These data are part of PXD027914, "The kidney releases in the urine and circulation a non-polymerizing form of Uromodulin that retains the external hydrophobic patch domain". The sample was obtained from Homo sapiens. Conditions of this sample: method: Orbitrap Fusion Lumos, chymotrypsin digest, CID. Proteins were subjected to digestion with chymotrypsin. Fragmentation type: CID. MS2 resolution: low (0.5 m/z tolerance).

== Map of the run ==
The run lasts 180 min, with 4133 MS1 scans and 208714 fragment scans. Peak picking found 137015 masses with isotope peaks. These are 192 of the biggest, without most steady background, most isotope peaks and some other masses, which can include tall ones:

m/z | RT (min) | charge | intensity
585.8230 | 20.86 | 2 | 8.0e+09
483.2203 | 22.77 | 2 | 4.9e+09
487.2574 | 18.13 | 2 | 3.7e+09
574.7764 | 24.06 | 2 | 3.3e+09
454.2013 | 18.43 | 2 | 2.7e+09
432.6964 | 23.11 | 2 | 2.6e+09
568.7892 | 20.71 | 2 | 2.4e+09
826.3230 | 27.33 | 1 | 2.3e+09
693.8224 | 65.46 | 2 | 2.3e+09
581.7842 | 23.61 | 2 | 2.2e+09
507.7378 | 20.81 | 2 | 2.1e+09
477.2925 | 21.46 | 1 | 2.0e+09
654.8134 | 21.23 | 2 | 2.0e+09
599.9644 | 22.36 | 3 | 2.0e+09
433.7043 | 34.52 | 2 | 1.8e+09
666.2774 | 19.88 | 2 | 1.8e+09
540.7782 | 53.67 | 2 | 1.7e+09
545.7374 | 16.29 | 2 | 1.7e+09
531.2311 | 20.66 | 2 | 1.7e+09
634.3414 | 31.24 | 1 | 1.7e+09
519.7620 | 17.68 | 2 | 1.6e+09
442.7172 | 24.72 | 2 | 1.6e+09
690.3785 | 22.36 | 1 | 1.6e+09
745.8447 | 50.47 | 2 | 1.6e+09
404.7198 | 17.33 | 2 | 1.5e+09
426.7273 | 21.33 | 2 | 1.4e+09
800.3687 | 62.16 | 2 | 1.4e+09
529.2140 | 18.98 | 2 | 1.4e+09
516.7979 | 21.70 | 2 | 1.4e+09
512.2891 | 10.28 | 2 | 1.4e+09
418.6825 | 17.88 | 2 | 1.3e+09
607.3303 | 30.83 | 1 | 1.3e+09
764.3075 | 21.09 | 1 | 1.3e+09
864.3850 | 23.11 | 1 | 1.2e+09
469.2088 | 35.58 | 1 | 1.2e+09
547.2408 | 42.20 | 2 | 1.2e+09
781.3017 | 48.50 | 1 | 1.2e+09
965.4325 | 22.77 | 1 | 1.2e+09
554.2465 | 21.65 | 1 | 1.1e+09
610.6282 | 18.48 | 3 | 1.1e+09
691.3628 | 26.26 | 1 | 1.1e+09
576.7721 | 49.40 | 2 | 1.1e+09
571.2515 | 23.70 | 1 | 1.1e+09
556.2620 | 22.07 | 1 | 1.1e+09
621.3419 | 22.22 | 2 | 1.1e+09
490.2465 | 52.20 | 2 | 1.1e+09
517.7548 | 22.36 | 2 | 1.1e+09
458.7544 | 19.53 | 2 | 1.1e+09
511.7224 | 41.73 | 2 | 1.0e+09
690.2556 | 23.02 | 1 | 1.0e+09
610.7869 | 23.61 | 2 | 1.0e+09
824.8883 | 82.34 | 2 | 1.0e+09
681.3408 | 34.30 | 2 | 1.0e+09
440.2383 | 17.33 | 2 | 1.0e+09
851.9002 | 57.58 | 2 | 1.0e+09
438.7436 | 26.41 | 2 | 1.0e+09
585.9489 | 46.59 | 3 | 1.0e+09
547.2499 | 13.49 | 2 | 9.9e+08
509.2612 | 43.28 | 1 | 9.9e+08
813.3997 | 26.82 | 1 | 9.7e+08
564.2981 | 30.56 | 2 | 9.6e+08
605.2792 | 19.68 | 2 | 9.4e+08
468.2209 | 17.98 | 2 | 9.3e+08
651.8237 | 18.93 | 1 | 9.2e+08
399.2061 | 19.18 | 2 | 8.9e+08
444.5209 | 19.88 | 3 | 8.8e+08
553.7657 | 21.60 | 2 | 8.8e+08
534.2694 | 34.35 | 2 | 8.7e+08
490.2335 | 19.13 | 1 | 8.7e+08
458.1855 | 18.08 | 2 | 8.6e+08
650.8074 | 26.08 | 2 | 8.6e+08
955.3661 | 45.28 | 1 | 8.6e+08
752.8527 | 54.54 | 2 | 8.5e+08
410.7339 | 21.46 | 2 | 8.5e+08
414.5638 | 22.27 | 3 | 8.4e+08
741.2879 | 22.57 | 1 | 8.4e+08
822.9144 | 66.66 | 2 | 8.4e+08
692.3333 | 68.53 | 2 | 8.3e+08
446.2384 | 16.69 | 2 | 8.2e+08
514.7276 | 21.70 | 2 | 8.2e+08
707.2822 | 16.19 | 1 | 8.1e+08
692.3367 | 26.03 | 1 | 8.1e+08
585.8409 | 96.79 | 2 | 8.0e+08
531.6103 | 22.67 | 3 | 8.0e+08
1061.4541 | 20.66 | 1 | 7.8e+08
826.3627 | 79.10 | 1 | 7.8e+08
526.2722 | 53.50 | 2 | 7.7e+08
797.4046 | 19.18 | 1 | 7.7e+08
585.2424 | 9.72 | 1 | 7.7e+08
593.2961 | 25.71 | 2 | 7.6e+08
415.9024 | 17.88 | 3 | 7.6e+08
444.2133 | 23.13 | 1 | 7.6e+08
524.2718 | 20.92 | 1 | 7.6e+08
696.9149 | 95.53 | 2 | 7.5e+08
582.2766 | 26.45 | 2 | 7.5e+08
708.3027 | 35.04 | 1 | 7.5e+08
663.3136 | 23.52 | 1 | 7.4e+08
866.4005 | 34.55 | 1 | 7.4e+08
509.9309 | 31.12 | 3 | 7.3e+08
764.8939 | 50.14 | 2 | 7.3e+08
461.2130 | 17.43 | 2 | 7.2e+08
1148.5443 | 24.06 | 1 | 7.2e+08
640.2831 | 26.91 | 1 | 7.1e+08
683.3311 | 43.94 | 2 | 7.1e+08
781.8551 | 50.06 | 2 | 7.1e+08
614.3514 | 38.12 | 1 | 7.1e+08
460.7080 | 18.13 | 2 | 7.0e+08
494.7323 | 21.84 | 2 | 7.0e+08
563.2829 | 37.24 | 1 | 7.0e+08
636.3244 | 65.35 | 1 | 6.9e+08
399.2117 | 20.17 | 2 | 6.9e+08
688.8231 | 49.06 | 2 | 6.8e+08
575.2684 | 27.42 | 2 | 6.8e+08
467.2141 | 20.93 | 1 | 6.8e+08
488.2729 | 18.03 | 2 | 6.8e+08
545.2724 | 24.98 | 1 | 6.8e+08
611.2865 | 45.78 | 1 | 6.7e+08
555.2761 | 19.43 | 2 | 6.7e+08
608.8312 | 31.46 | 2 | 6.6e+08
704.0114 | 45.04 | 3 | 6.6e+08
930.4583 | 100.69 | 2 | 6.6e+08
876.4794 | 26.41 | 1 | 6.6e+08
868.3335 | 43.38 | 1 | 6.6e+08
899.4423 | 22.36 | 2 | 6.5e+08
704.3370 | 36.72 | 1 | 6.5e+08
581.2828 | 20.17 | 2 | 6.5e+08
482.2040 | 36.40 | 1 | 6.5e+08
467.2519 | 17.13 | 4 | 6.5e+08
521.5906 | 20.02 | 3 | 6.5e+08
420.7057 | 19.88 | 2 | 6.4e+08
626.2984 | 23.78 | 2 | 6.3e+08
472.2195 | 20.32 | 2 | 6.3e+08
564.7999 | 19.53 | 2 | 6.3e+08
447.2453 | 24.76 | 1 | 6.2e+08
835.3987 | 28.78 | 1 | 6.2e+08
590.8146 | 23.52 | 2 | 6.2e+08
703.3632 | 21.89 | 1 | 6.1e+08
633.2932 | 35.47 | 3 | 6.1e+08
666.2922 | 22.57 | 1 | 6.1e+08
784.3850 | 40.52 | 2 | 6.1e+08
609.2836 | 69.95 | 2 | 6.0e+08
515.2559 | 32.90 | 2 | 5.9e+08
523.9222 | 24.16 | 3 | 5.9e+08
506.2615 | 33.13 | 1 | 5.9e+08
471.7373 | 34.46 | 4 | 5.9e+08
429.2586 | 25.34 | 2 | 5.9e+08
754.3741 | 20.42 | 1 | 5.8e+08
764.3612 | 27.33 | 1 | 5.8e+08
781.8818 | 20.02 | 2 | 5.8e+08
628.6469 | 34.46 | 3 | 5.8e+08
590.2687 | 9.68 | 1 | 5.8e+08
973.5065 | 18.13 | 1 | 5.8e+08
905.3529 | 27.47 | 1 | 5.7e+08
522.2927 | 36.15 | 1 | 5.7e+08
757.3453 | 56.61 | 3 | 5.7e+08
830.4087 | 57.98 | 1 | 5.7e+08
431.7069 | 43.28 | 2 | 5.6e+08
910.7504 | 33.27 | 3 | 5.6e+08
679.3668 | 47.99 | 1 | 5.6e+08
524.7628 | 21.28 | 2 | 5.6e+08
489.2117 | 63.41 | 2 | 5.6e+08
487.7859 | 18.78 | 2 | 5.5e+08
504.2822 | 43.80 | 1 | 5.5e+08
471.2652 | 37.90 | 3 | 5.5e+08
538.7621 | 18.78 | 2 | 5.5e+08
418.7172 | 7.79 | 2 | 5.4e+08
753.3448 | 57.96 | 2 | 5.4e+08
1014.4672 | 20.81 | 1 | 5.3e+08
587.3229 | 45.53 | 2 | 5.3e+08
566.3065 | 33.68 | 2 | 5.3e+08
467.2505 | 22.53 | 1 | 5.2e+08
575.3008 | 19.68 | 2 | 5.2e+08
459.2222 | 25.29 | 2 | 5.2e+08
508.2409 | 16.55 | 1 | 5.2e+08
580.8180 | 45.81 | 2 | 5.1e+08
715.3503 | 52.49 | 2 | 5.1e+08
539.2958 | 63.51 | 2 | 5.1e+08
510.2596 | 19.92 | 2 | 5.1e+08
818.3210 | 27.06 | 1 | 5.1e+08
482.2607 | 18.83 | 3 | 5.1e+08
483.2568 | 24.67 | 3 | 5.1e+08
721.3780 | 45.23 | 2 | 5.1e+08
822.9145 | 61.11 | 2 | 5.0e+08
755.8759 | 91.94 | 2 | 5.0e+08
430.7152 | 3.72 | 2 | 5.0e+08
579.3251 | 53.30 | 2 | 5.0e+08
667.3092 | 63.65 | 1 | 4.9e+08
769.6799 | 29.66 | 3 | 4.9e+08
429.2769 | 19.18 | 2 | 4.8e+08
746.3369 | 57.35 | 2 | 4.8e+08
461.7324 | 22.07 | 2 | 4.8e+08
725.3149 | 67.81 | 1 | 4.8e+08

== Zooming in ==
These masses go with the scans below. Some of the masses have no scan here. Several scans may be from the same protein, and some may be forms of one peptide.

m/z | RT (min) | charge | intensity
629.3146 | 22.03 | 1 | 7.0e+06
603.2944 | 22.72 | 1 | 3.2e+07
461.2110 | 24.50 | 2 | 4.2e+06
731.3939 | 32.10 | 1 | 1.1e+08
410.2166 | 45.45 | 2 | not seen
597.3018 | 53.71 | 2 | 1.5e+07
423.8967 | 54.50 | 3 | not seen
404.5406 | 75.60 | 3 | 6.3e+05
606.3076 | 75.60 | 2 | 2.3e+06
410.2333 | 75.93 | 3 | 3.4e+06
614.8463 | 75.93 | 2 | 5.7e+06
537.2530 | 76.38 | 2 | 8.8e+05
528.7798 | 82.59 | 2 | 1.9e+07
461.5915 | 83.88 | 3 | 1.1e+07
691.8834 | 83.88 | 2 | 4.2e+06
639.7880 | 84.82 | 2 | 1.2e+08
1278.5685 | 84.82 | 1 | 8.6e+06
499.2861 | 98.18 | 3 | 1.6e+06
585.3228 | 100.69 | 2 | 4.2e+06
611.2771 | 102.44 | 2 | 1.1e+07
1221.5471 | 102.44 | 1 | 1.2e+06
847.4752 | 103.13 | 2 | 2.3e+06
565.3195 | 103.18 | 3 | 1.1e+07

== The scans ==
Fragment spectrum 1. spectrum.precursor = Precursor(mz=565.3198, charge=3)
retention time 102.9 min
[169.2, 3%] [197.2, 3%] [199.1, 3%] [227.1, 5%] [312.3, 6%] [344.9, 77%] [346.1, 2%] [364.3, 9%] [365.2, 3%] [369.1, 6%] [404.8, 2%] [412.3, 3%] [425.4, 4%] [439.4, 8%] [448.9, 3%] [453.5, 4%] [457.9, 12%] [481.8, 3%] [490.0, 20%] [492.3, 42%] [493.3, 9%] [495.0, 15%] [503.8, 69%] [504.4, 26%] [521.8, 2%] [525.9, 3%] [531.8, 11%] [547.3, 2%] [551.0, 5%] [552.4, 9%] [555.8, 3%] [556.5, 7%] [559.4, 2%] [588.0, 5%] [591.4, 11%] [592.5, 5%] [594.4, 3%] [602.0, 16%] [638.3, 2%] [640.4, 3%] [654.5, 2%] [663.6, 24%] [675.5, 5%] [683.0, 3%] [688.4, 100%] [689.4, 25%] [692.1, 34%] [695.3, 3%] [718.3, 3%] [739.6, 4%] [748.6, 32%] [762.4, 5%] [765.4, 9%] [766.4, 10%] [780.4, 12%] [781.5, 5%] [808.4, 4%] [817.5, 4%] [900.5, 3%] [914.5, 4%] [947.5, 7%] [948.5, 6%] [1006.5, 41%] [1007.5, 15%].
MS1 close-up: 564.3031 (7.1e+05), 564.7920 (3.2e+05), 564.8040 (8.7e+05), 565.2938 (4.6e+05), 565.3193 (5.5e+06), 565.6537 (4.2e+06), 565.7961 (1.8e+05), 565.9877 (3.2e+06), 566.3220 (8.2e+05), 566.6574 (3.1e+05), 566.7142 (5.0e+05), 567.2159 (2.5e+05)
Labelled peaks: 492.3 y4; 591.4 y5; 688.4 y6; 344.9 y6(2+); 817.5 y7; 914.5 y8; 457.9 y8(2+); 663.6 y11(2+); 692.1 y12(2+); 748.6 y13(2+); 531.8 y14(3+); 199.1 b2; 312.3 b3; 369.1 b4; 594.4 b6; 780.4 b7; 1006.5 b9; 503.8 b9(2+); 552.4 b10(2+); 602.0 b11(2+); 675.5 b12(2+); 762.4 b7-H2O; 495.0 b9-H2O(2+); 493.3 y4+i; 592.5 y5+i; 689.4 y6+i; 781.5 b7+i; 1007.5 b9+i
Candidate sequences: {"TPLGPKWPEPVFGRL": "99%"}

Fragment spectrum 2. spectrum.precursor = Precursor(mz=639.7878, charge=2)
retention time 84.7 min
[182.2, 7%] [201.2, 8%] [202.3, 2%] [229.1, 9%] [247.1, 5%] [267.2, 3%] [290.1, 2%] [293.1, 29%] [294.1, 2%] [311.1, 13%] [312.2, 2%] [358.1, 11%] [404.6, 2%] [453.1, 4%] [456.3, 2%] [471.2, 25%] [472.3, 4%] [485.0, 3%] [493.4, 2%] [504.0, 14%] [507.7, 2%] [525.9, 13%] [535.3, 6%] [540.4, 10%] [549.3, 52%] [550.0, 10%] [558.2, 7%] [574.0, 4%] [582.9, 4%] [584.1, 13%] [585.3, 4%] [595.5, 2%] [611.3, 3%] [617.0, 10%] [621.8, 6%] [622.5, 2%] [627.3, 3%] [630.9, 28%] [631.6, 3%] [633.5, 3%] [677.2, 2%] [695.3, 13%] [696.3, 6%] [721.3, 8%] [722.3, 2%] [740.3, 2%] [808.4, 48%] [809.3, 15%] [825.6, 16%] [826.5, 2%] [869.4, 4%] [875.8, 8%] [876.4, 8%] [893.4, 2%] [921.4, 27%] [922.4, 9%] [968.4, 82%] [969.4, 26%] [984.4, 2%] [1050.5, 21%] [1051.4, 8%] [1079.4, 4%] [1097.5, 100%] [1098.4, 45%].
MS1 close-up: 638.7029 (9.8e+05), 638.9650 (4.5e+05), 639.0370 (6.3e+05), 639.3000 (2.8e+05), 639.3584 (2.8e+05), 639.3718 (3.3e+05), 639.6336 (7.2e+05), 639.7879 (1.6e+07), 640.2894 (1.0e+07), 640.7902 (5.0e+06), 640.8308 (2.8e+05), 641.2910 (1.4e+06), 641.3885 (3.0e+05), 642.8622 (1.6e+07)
Labelled peaks: 182.2 y1; 311.1 y2; 584.1 y4; 721.3 y5; 921.4 y7; 1050.5 y8; 525.9 y8(2+); 229.1 b2; 358.1 b3; 558.2 b5; 695.3 b6; 968.4 b8; 1097.5 b9; 549.3 b9(2+); 293.1 y2-H2O; 677.2 b6-H2O; 1079.4 b9-H2O; 201.2 a2; 471.2 y3 or b4; 540.4 b5-H2O or b9-H2O(2+); 808.4 y6 or b7; 630.9 p-H2O(2+); 585.3 y4+i; 696.3 b6+i; 722.3 y5+i; 922.4 y7+i; 969.4 b8+i; 1051.4 y8+i; 1098.4 b9+i
Candidate sequences: {"DLELSHLC[Carbamidomethyl]EY": "99%"}

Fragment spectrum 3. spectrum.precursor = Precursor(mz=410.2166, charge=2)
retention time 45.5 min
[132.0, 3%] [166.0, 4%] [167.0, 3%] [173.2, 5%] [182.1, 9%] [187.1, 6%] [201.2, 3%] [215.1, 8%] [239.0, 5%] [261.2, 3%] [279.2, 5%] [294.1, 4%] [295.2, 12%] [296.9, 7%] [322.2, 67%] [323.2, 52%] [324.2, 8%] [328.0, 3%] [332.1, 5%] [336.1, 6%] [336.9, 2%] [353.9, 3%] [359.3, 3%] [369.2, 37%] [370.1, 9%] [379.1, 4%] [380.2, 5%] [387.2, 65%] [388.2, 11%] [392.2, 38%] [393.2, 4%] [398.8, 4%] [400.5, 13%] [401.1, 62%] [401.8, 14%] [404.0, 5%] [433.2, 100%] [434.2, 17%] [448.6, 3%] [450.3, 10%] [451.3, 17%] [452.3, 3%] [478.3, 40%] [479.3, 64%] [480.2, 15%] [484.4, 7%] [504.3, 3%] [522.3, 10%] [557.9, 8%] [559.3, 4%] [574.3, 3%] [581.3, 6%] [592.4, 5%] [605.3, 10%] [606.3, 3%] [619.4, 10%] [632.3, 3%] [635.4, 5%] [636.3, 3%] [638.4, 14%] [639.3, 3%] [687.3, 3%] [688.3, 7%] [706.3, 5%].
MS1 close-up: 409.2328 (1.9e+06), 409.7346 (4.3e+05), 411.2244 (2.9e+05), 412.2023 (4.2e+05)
Labelled peaks: 182.1 y1; 336.1 y3; 433.2 y4; 504.3 y5; 605.3 y6; 215.1 b2; 387.2 b4; 484.4 b5; 581.3 b6; 638.4 b7; 369.2 b4-H2O; 187.1 a2; 401.1 p-H2O(2+); 370.1 b4-H2O+i; 388.2 b4+i; 434.2 y4+i; 606.3 y6+i; 639.3 b7+i
Candidate sequences: {"TLTAPPGY": "95%"}

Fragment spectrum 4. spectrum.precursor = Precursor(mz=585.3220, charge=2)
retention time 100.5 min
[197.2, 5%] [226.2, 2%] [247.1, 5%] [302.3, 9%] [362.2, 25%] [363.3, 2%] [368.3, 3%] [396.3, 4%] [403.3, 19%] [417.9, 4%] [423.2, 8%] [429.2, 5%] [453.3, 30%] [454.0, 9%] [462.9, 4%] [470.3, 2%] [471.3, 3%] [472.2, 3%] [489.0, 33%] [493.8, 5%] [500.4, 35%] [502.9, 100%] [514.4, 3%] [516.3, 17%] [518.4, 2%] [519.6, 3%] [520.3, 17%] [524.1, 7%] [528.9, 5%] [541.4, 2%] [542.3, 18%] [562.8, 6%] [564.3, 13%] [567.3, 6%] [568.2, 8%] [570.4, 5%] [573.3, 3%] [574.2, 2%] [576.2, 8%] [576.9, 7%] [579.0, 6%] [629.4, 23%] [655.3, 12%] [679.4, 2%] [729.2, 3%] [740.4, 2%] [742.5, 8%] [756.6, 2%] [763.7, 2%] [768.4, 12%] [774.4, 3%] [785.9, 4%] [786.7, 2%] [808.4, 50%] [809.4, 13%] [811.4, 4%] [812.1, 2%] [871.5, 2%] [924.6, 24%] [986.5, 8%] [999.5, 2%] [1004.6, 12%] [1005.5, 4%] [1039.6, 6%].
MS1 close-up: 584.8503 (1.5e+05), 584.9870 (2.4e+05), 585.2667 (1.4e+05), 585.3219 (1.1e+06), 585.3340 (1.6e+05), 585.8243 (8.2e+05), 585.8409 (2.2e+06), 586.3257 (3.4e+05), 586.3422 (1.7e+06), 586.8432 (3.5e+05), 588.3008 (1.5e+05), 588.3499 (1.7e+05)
Labelled peaks: 362.2 y3; 774.4 y6; 999.5 y8; 500.4 y8(2+); 528.9 y9(2+); 396.3 b4; 679.4 b6; 808.4 b7; 453.3 b8(2+); 1004.6 b9; 502.9 b9(2+); 247.1 y2-H2O; 570.4 y5-H2O; 1039.6 y9-NH3; 564.3 b5-H2O; 986.5 b9-H2O; 368.3 a4; 576.2 p-H2O(2+); 363.3 y3+i; 809.4 b7+i; 1005.5 b9+i
Candidate sequences: {"LGPKWPEPVF": "99%"}

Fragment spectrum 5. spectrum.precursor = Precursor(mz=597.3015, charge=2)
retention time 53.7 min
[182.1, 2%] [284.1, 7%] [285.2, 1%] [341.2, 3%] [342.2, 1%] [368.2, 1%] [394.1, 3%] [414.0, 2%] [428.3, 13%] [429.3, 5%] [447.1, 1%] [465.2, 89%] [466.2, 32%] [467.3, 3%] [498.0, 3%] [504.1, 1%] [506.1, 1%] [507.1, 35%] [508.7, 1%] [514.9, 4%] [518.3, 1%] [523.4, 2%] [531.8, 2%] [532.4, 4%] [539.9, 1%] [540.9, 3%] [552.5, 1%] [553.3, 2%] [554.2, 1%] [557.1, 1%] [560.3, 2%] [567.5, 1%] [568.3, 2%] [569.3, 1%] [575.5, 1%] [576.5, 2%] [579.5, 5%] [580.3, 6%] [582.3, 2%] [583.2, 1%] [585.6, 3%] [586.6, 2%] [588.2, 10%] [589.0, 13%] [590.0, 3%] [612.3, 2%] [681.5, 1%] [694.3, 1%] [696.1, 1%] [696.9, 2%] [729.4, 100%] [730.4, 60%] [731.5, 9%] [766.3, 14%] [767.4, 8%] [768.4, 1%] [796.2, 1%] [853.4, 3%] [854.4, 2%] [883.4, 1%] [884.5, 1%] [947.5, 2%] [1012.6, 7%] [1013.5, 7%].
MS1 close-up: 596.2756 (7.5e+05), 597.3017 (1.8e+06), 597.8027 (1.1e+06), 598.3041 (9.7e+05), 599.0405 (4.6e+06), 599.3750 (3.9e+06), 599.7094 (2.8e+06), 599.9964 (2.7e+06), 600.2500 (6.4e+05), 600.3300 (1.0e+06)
Labelled peaks: 182.1 y1; 465.2 y4; 766.3 y7; 853.4 y8; 341.2 b3; 428.3 b4; 582.3 b6; 729.4 b7; 1012.6 b10; 507.1 b10(2+); 588.2 p-H2O(2+); 429.3 b4+i; 466.2 y4+i; 730.4 b7+i; 767.4 y7+i; 854.4 y8+i
Candidate sequences: {"RLASPGFPGEY": "99%"}

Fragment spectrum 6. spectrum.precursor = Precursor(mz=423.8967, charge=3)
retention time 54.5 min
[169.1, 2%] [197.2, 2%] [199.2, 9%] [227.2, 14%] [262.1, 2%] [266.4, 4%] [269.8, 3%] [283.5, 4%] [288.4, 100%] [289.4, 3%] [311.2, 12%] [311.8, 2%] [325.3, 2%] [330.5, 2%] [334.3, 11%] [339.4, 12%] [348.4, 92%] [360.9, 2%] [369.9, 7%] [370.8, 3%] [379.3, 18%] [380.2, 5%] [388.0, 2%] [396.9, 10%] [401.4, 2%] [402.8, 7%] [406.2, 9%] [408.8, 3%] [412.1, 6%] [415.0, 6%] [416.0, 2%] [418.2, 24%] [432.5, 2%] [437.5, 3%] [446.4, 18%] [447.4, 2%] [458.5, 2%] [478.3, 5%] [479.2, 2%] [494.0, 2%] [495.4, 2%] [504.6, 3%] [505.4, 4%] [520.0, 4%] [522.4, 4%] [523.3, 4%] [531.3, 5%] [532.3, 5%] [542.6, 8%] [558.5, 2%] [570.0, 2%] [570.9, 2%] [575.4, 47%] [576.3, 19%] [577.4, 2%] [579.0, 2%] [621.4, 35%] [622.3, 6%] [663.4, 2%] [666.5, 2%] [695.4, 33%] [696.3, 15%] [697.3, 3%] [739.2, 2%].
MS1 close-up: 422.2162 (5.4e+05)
Labelled peaks: 379.3 y3; 478.3 y4; 575.4 y5; 288.4 y5(2+); 401.4 y7(2+); 695.4 b6; 348.4 b6(2+); 396.9 b7(2+); 446.4 b8(2+); 520.0 b9(2+); 339.4 b6-H2O(2+); 418.2 p-H2O(3+); 380.2 y3+i; 479.2 y4+i; 576.3 y5+i; 696.3 b6+i
Candidate sequences: {"GPKWPEPVFGR": "99%"}

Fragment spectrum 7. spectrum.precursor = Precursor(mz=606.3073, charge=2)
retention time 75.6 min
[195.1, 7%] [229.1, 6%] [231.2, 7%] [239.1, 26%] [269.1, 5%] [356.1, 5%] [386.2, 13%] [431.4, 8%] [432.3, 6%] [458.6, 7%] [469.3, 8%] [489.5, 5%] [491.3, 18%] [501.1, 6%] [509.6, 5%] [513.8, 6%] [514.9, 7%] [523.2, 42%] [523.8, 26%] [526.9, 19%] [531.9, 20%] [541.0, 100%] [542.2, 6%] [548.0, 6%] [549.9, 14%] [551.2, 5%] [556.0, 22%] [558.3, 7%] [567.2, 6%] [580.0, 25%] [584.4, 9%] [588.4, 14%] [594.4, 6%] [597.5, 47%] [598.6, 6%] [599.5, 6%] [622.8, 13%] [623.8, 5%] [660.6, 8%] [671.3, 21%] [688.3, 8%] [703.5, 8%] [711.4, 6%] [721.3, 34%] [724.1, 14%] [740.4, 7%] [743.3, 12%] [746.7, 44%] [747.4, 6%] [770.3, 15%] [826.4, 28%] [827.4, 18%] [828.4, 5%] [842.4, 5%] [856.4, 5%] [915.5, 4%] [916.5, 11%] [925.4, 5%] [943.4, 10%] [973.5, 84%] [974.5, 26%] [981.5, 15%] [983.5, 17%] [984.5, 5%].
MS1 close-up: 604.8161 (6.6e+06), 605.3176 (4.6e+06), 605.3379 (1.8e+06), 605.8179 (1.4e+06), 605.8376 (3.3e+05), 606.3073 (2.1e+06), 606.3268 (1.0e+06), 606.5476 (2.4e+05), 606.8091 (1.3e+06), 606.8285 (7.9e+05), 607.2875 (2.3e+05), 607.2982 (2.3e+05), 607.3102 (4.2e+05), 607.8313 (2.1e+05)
Labelled peaks: 269.1 y2; 356.1 y3; 469.3 y4; 711.4 y6; 826.4 y7; 973.5 y8; 556.0 y9(2+); 239.1 b2; 386.2 b3; 501.1 b4; 743.3 b6; 856.4 b7; 943.4 b8; 541.0 b9(2+); 925.4 b8-H2O; 597.5 p-H2O(2+); 827.4 y7+i; 974.5 y8+i
Candidate sequences: {"THFDLELSHL": "99%"}

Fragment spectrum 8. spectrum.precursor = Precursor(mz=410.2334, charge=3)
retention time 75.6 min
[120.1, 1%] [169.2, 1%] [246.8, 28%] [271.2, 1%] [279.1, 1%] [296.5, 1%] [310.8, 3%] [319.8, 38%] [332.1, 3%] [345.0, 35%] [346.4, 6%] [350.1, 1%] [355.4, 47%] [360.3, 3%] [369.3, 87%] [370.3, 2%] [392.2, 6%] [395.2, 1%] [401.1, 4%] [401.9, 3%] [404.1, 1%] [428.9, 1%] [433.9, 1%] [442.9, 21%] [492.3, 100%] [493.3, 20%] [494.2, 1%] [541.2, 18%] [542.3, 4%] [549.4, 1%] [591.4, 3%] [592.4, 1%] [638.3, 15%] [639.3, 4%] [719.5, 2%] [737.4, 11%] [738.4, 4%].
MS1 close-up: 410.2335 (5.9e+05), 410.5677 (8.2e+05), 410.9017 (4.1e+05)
Relative to scan 1, this peptide measures about 465.26 Da lighter. The peaks in common include scan 1's y4 and y5. Shifted by that mass, divided by the ion's charge: scan 1's b9 to 541.2 (b4 here), b10(2+) to 319.8 (b5(2+) here), b11(2+) to 369.3 (b6(2+) here), b12(2+) to 442.9 (b7(2+) here).
Labelled peaks: 492.3 y4; 246.8 y4(2+); 591.4 y5; 541.2 b4; 638.3 b5; 319.8 b5(2+); 737.4 b6; 369.3 b6(2+); 442.9 b7(2+); 310.8 b5-H2O(2+); 360.3 b6-H2O(2+); 345.0 y6(2+) or y3; 120.1 immonium F; 493.3 y4+i; 542.3 b4+i; 592.4 y5+i; 639.3 b5+i; 738.4 b6+i
Candidate sequences: {"KWPEPVFGRL": "99%"}

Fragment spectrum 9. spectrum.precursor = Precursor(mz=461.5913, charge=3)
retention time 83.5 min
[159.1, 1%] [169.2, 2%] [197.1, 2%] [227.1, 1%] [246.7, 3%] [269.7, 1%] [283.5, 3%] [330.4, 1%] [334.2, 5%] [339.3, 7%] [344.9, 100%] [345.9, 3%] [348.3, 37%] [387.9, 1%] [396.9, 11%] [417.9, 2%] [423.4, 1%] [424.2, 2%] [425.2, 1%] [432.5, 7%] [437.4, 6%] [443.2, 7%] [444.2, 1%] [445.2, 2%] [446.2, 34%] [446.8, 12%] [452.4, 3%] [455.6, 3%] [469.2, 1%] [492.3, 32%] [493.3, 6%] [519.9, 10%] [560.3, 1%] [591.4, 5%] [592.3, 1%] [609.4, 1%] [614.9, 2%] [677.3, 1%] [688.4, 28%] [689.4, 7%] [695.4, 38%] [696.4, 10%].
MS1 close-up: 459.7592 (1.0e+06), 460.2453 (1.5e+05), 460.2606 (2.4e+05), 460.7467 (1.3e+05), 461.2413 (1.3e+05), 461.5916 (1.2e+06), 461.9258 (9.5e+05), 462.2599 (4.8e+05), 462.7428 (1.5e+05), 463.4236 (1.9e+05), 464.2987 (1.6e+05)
Against scan 6, the neutral mass is about 113.08 Da heavier. Shared peaks include that scan's b6, b6(2+), b7(2+), b8(2+) and b9(2+). Shifted by that mass, divided by the ion's charge: that scan's y3 to 492.3 (y4 here), y4 to 591.4 (y5 here), y5 to 688.4 (y6 here), y5(2+) to 344.9 (y6(2+) here).
Labelled peaks: 492.3 y4; 246.7 y4(2+); 591.4 y5; 688.4 y6; 344.9 y6(2+); 695.4 b6; 348.3 b6(2+); 396.9 b7(2+); 446.2 b8(2+); 519.9 b9(2+); 339.3 b6-H2O(2+); 437.4 b8-H2O(2+); 455.6 p-H2O(3+); 493.3 y4+i; 592.3 y5+i; 689.4 y6+i; 696.4 b6+i
Candidate sequences: {"GPKWPEPVFGRL": "99%"}

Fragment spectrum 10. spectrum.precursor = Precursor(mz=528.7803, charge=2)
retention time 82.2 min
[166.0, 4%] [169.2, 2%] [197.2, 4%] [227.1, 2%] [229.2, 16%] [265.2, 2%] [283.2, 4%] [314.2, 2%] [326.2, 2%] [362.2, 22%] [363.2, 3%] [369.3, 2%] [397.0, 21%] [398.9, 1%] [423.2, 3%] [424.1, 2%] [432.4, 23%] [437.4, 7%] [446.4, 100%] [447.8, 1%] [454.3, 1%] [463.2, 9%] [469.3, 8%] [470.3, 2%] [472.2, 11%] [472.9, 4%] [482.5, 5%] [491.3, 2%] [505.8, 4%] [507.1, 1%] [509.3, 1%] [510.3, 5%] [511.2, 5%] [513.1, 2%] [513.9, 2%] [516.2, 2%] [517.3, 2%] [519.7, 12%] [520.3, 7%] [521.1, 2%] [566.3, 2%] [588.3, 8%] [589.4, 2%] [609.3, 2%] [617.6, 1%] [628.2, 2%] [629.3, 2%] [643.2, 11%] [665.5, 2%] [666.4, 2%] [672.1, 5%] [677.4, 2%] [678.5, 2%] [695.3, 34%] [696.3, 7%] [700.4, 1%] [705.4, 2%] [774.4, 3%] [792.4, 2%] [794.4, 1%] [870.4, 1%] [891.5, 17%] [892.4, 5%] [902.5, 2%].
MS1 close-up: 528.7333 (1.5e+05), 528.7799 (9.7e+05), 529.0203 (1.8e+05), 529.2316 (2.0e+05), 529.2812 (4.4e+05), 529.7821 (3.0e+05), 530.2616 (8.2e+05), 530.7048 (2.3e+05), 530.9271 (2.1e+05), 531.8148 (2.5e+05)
Against scan 4, this peptide measures about 113.08 Da lighter. The peaks in common include scan 4's y3. Moved by the same mass, divided by the ion's charge: scan 4's b4 to 283.2 (b3 here), b7 to 695.3 (b6 here), b8(2+) to 397.0 (b7(2+) here), b9 to 891.5 (b8 here), b9(2+) to 446.4 (b8(2+) here).
Labelled peaks: 166.0 y1; 362.2 y3; 588.3 y5; 283.2 b3; 469.3 b4; 695.3 b6; 397.0 b7(2+); 891.5 b8; 446.4 b8(2+); 677.4 b6-H2O; 519.7 p-H2O(2+); 363.2 y3+i; 470.3 b4+i; 589.4 y5+i; 696.3 b6+i; 892.4 b8+i
Candidate sequences: {"GPKWPEPVF": "99%"}

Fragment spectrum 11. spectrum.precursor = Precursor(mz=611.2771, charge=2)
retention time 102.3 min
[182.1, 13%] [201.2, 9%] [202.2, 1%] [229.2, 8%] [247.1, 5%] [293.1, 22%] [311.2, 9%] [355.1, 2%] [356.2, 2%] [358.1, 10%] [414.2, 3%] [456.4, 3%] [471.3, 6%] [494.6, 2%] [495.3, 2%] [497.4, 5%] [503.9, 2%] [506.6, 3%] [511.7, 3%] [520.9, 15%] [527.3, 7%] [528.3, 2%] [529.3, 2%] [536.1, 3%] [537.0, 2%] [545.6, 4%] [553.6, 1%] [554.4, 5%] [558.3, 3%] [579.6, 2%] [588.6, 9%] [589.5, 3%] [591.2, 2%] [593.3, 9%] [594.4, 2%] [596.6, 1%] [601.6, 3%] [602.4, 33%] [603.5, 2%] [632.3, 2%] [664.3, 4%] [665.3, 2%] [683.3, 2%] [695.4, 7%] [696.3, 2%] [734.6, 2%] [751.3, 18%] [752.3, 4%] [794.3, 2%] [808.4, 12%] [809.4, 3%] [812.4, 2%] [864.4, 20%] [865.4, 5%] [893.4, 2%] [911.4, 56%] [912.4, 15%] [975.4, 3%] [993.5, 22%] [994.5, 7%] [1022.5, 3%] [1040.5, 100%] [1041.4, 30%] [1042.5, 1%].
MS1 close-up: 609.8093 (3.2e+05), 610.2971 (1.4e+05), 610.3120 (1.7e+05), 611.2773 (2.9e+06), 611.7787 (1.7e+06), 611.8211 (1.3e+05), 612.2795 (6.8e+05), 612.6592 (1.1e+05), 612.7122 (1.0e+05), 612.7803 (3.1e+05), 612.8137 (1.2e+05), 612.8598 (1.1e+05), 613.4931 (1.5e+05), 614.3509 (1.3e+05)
Compared with scan 2, the neutral mass is about 57.02 Da lighter. Shared peaks include scan 2's b2, b3, b5, b6, y1 and y2. Shifted by that mass, divided by the ion's charge: that scan's b8 to 911.4, b9 to 1040.5, b9(2+) to 520.9, y4 to 527.3, y5 to 664.3.
Labelled peaks: 182.1 y1; 311.2 y2; 414.2 y3; 527.3 y4; 664.3 y5; 751.3 y6; 864.4 y7; 993.5 y8; 497.4 y8(2+); 229.2 b2; 358.1 b3; 471.3 b4; 558.3 b5; 695.4 b6; 808.4 b7; 911.4 b8; 1040.5 b9; 520.9 b9(2+); 293.1 y2-H2O; 975.4 y8-H2O; 893.4 b8-H2O; 1022.5 b9-H2O; 201.2 a2; 602.4 p-H2O(2+); 528.3 y4+i; 665.3 y5+i; 696.3 b6+i; 752.3 y6+i; 809.4 b7+i; 865.4 y7+i; 912.4 b8+i; 994.5 y8+i; 1041.4 b9+i
Candidate sequences: {"DLELSHLCEY": "99%"}

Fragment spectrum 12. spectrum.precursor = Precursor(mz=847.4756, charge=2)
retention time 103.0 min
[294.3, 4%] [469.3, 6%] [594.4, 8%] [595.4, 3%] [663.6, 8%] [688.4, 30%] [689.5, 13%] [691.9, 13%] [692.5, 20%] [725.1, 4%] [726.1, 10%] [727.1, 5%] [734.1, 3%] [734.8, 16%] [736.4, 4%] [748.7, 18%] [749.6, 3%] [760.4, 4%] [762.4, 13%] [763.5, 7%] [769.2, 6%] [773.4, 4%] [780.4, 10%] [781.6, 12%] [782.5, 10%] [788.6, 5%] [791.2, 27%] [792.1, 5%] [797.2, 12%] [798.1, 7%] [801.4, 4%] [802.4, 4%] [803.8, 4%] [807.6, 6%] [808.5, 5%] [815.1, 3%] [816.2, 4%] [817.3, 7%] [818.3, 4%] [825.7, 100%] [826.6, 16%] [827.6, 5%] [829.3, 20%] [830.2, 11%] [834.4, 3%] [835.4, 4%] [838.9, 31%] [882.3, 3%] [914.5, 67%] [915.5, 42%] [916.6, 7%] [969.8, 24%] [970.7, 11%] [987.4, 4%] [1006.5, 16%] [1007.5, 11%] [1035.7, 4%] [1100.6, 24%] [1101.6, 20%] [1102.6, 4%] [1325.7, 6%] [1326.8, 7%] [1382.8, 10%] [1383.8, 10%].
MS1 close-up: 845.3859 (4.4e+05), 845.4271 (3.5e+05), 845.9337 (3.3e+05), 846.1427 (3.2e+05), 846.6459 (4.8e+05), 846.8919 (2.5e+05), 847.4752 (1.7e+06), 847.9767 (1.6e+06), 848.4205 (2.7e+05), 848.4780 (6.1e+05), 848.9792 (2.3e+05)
Same neutral mass as scan 1, in a different charge state and at about the same time. Shared peaks include scan 1's b6, b7, b9, y6, y8, y11(2+), y12(2+) and y13(2+).
Labelled peaks: 688.4 y6; 914.5 y8; 1100.6 y9; 1325.7 y11; 663.6 y11(2+); 1382.8 y12; 691.9 y12(2+); 748.7 y13(2+); 797.2 y14(2+); 594.4 b6; 780.4 b7; 1006.5 b9; 294.3 b3-H2O; 762.4 b7-H2O; 838.9 p-H2O(2+); 595.4 b6+i; 689.5 y6+i; 915.5 y8+i; 1007.5 b9+i; 1101.6 y9+i; 1383.8 y12+i
Candidate sequences: {"TPLGPKWPEPVFGRL": "99%"}

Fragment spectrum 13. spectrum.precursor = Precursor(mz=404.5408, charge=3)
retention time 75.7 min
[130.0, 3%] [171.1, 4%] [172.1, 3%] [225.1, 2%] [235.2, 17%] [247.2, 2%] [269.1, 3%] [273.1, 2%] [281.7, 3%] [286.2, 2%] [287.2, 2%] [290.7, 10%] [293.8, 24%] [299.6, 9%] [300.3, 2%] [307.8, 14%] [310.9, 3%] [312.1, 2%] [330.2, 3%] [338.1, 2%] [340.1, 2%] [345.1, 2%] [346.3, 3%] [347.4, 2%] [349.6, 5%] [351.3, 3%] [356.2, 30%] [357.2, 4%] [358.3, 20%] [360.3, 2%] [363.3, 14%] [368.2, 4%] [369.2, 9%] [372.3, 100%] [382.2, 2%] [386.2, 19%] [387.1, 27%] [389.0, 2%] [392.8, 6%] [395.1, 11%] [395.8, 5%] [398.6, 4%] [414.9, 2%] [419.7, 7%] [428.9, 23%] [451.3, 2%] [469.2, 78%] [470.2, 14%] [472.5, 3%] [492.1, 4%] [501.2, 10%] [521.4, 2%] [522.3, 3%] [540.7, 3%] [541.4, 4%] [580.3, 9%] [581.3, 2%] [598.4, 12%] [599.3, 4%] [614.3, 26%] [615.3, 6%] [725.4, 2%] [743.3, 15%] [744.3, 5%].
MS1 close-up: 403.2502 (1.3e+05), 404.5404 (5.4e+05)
The same neutral mass as scan 7, at another charge and at about the same time. The peaks in common include scan 7's b3, b4, b6, y2, y3 and y4.
Labelled peaks: 269.1 y2; 356.2 y3; 469.2 y4; 235.2 y4(2+); 598.4 y5; 299.6 y5(2+); 386.2 b3; 501.2 b4; 614.3 b5; 307.8 b5(2+); 743.3 b6; 372.3 b6(2+); 428.9 b7(2+); 580.3 y5-H2O; 290.7 y5-H2O(2+); 363.3 b6-H2O(2+); 357.2 y3+i; 470.2 y4+i; 581.3 y5-H2O+i; 599.3 y5+i; 615.3 b5+i; 744.3 b6+i
Candidate sequences: {"THFDLELSHL": "99%"}

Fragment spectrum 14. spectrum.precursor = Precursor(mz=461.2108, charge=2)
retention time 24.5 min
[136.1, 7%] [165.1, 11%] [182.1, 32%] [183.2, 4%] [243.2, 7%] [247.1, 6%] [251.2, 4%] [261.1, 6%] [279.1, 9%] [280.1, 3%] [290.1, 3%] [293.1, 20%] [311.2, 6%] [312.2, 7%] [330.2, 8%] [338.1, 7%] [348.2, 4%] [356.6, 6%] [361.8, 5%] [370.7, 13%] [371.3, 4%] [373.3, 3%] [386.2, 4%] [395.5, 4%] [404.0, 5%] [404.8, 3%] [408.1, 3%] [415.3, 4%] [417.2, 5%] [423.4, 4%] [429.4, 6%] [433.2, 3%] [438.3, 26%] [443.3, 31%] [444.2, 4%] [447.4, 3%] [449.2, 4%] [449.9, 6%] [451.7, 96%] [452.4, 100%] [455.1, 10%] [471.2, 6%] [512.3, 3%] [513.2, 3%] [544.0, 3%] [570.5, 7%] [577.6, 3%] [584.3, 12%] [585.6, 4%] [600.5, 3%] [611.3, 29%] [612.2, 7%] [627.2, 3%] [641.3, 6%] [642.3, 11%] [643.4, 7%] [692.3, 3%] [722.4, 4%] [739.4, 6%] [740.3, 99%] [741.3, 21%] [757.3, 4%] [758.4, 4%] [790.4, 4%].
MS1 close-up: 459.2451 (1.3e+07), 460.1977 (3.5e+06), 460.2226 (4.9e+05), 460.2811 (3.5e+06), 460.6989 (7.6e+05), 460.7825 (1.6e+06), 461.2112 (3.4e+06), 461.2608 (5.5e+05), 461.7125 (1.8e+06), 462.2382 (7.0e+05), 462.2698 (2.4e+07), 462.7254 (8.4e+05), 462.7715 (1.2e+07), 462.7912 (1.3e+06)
Compared with scan 11, the neutral mass is about 300.13 Da lighter. Recurring here: scan 11's y1 and y2. Shifted by that mass, divided by the ion's charge: scan 11's b8 to 611.3 (b5 here), b9 to 740.3 (b6 here), b9(2+) to 370.7 (b6(2+) here).
Labelled peaks: 182.1 y1; 311.2 y2; 471.2 y3; 584.3 y4; 611.3 b5; 740.3 b6; 370.7 b6(2+); 165.1 y1-NH3; 293.1 y2-H2O; 790.4 y6-H2O; 433.2 b4-H2O; 722.4 b6-H2O; 452.4 p-H2O(2+); 136.1 immonium Y; 612.2 b5+i; 741.3 b6+i
Candidate sequences: {"LSHLC[Carbamidomethyl]EY": "98%"}

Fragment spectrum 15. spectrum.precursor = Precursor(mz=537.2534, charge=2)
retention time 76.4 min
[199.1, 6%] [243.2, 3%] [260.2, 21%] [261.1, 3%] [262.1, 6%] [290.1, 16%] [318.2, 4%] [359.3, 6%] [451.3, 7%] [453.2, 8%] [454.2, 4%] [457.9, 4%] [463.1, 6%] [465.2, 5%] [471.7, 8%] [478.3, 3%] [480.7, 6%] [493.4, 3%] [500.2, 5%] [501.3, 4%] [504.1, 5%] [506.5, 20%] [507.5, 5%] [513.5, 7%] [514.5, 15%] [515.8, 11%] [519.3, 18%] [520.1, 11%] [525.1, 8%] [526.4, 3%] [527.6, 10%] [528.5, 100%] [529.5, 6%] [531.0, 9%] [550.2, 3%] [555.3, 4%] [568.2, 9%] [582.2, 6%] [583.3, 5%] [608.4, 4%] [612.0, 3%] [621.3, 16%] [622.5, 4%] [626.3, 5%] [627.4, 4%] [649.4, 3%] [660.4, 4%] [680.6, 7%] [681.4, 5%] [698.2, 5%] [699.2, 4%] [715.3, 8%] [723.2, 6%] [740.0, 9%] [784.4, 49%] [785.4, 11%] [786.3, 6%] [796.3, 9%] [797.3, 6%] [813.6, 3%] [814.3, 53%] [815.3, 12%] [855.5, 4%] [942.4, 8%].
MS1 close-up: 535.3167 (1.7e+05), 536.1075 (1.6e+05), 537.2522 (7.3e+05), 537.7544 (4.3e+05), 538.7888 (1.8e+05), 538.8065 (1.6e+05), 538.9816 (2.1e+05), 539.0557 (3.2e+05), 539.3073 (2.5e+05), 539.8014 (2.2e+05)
Labelled peaks: 260.2 y2; 359.3 y3; 506.5 y4; 621.3 y5; 784.4 y6; 290.1 b2; 453.2 b3; 568.2 b4; 715.3 b5; 814.3 b6; 942.4 b7; 471.7 b7(2+); 243.2 y2-NH3; 550.2 b4-H2O; 796.3 b6-H2O; 262.1 a2; 528.5 p-H2O(2+); 507.5 y4+i; 622.5 y5+i; 785.4 y6+i; 797.3 b6-H2O+i; 815.3 b6+i
Candidate sequences: {"C[Carbamidomethyl]EYDFVKL": "99%"}

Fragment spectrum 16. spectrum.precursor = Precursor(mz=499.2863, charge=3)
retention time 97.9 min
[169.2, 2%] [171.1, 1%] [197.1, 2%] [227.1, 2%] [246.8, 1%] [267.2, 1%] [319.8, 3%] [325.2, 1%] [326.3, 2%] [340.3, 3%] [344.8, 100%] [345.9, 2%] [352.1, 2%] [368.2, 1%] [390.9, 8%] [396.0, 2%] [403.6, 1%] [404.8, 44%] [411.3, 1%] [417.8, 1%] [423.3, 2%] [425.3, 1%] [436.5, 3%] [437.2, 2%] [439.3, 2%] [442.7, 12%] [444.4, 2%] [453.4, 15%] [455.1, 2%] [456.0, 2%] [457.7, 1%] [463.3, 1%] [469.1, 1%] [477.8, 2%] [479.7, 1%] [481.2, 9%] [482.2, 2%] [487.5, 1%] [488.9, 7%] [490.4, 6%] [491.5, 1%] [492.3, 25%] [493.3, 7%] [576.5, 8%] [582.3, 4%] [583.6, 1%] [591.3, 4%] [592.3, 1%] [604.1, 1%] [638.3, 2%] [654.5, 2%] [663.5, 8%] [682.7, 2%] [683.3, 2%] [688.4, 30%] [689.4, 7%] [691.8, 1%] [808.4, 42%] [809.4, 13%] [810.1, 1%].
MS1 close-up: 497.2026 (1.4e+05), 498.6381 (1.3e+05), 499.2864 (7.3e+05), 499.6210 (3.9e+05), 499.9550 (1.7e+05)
Relative to scan 9, the neutral mass is about 113.09 Da heavier. Recurring here: that scan's y4, y5, y6 and y6(2+). Moved by the same mass, divided by the ion's charge: that scan's b6 to 808.4 (b7 here), b6(2+) to 404.8 (b7(2+) here), b7(2+) to 453.4 (b8(2+) here), b9(2+) to 576.5 (b10(2+) here).
Labelled peaks: 492.3 y4; 591.3 y5; 688.4 y6; 344.8 y6(2+); 663.5 y11(2+); 442.7 y11(3+); 582.3 b5; 340.3 b6(2+); 808.4 b7; 404.8 b7(2+); 453.4 b8(2+); 576.5 b10(2+); 493.3 y4+i; 592.3 y5+i; 689.4 y6+i; 809.4 b7+i
Candidate sequences: {"LGPKWPEPVFGRL": "99%"}

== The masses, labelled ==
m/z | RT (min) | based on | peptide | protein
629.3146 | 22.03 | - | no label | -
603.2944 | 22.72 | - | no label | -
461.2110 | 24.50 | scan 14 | LSHLC[Carbamidomethyl]EY | MASP2
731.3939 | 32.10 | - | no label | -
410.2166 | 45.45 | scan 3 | TLTAPPGY | MASP2
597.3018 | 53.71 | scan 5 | RLASPGFPGEY | MASP2
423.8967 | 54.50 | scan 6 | GPKWPEPVFGR | MASP2
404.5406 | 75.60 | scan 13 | THFDLELSHL | MASP2
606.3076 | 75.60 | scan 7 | THFDLELSHL | MASP2
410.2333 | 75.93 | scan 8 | KWPEPVFGRL | MASP2
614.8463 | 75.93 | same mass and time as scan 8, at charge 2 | KWPEPVFGRL | MASP2
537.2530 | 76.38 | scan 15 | C[Carbamidomethyl]EYDFVKL | MASP2
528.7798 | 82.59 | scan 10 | GPKWPEPVF | MASP2
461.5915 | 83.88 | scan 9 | GPKWPEPVFGRL | MASP2
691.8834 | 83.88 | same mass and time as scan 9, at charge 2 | GPKWPEPVFGRL | MASP2
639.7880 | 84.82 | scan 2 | DLELSHLC[Carbamidomethyl]EY | MASP2
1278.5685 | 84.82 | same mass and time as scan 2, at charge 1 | DLELSHLC[Carbamidomethyl]EY | MASP2
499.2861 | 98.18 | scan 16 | LGPKWPEPVFGRL | MASP2
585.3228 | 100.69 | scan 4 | LGPKWPEPVF | MASP2
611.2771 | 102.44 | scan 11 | DLELSHLCEY | MASP2
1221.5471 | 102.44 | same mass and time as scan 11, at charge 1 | DLELSHLCEY | MASP2
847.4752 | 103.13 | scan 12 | TPLGPKWPEPVFGRL | MASP2
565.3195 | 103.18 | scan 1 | TPLGPKWPEPVFGRL | MASP2

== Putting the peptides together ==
- Scans 1, 2, 3, 4, 5, 6, 7, 8, 9, 10, 11, 12, 13, 14, 15 and 16: 13 peptides of Mannan-binding lectin serine protease 2 (MASP2, O00187). These scans cover residues 16-39, 48-55 and 62-79 of its 686 residues.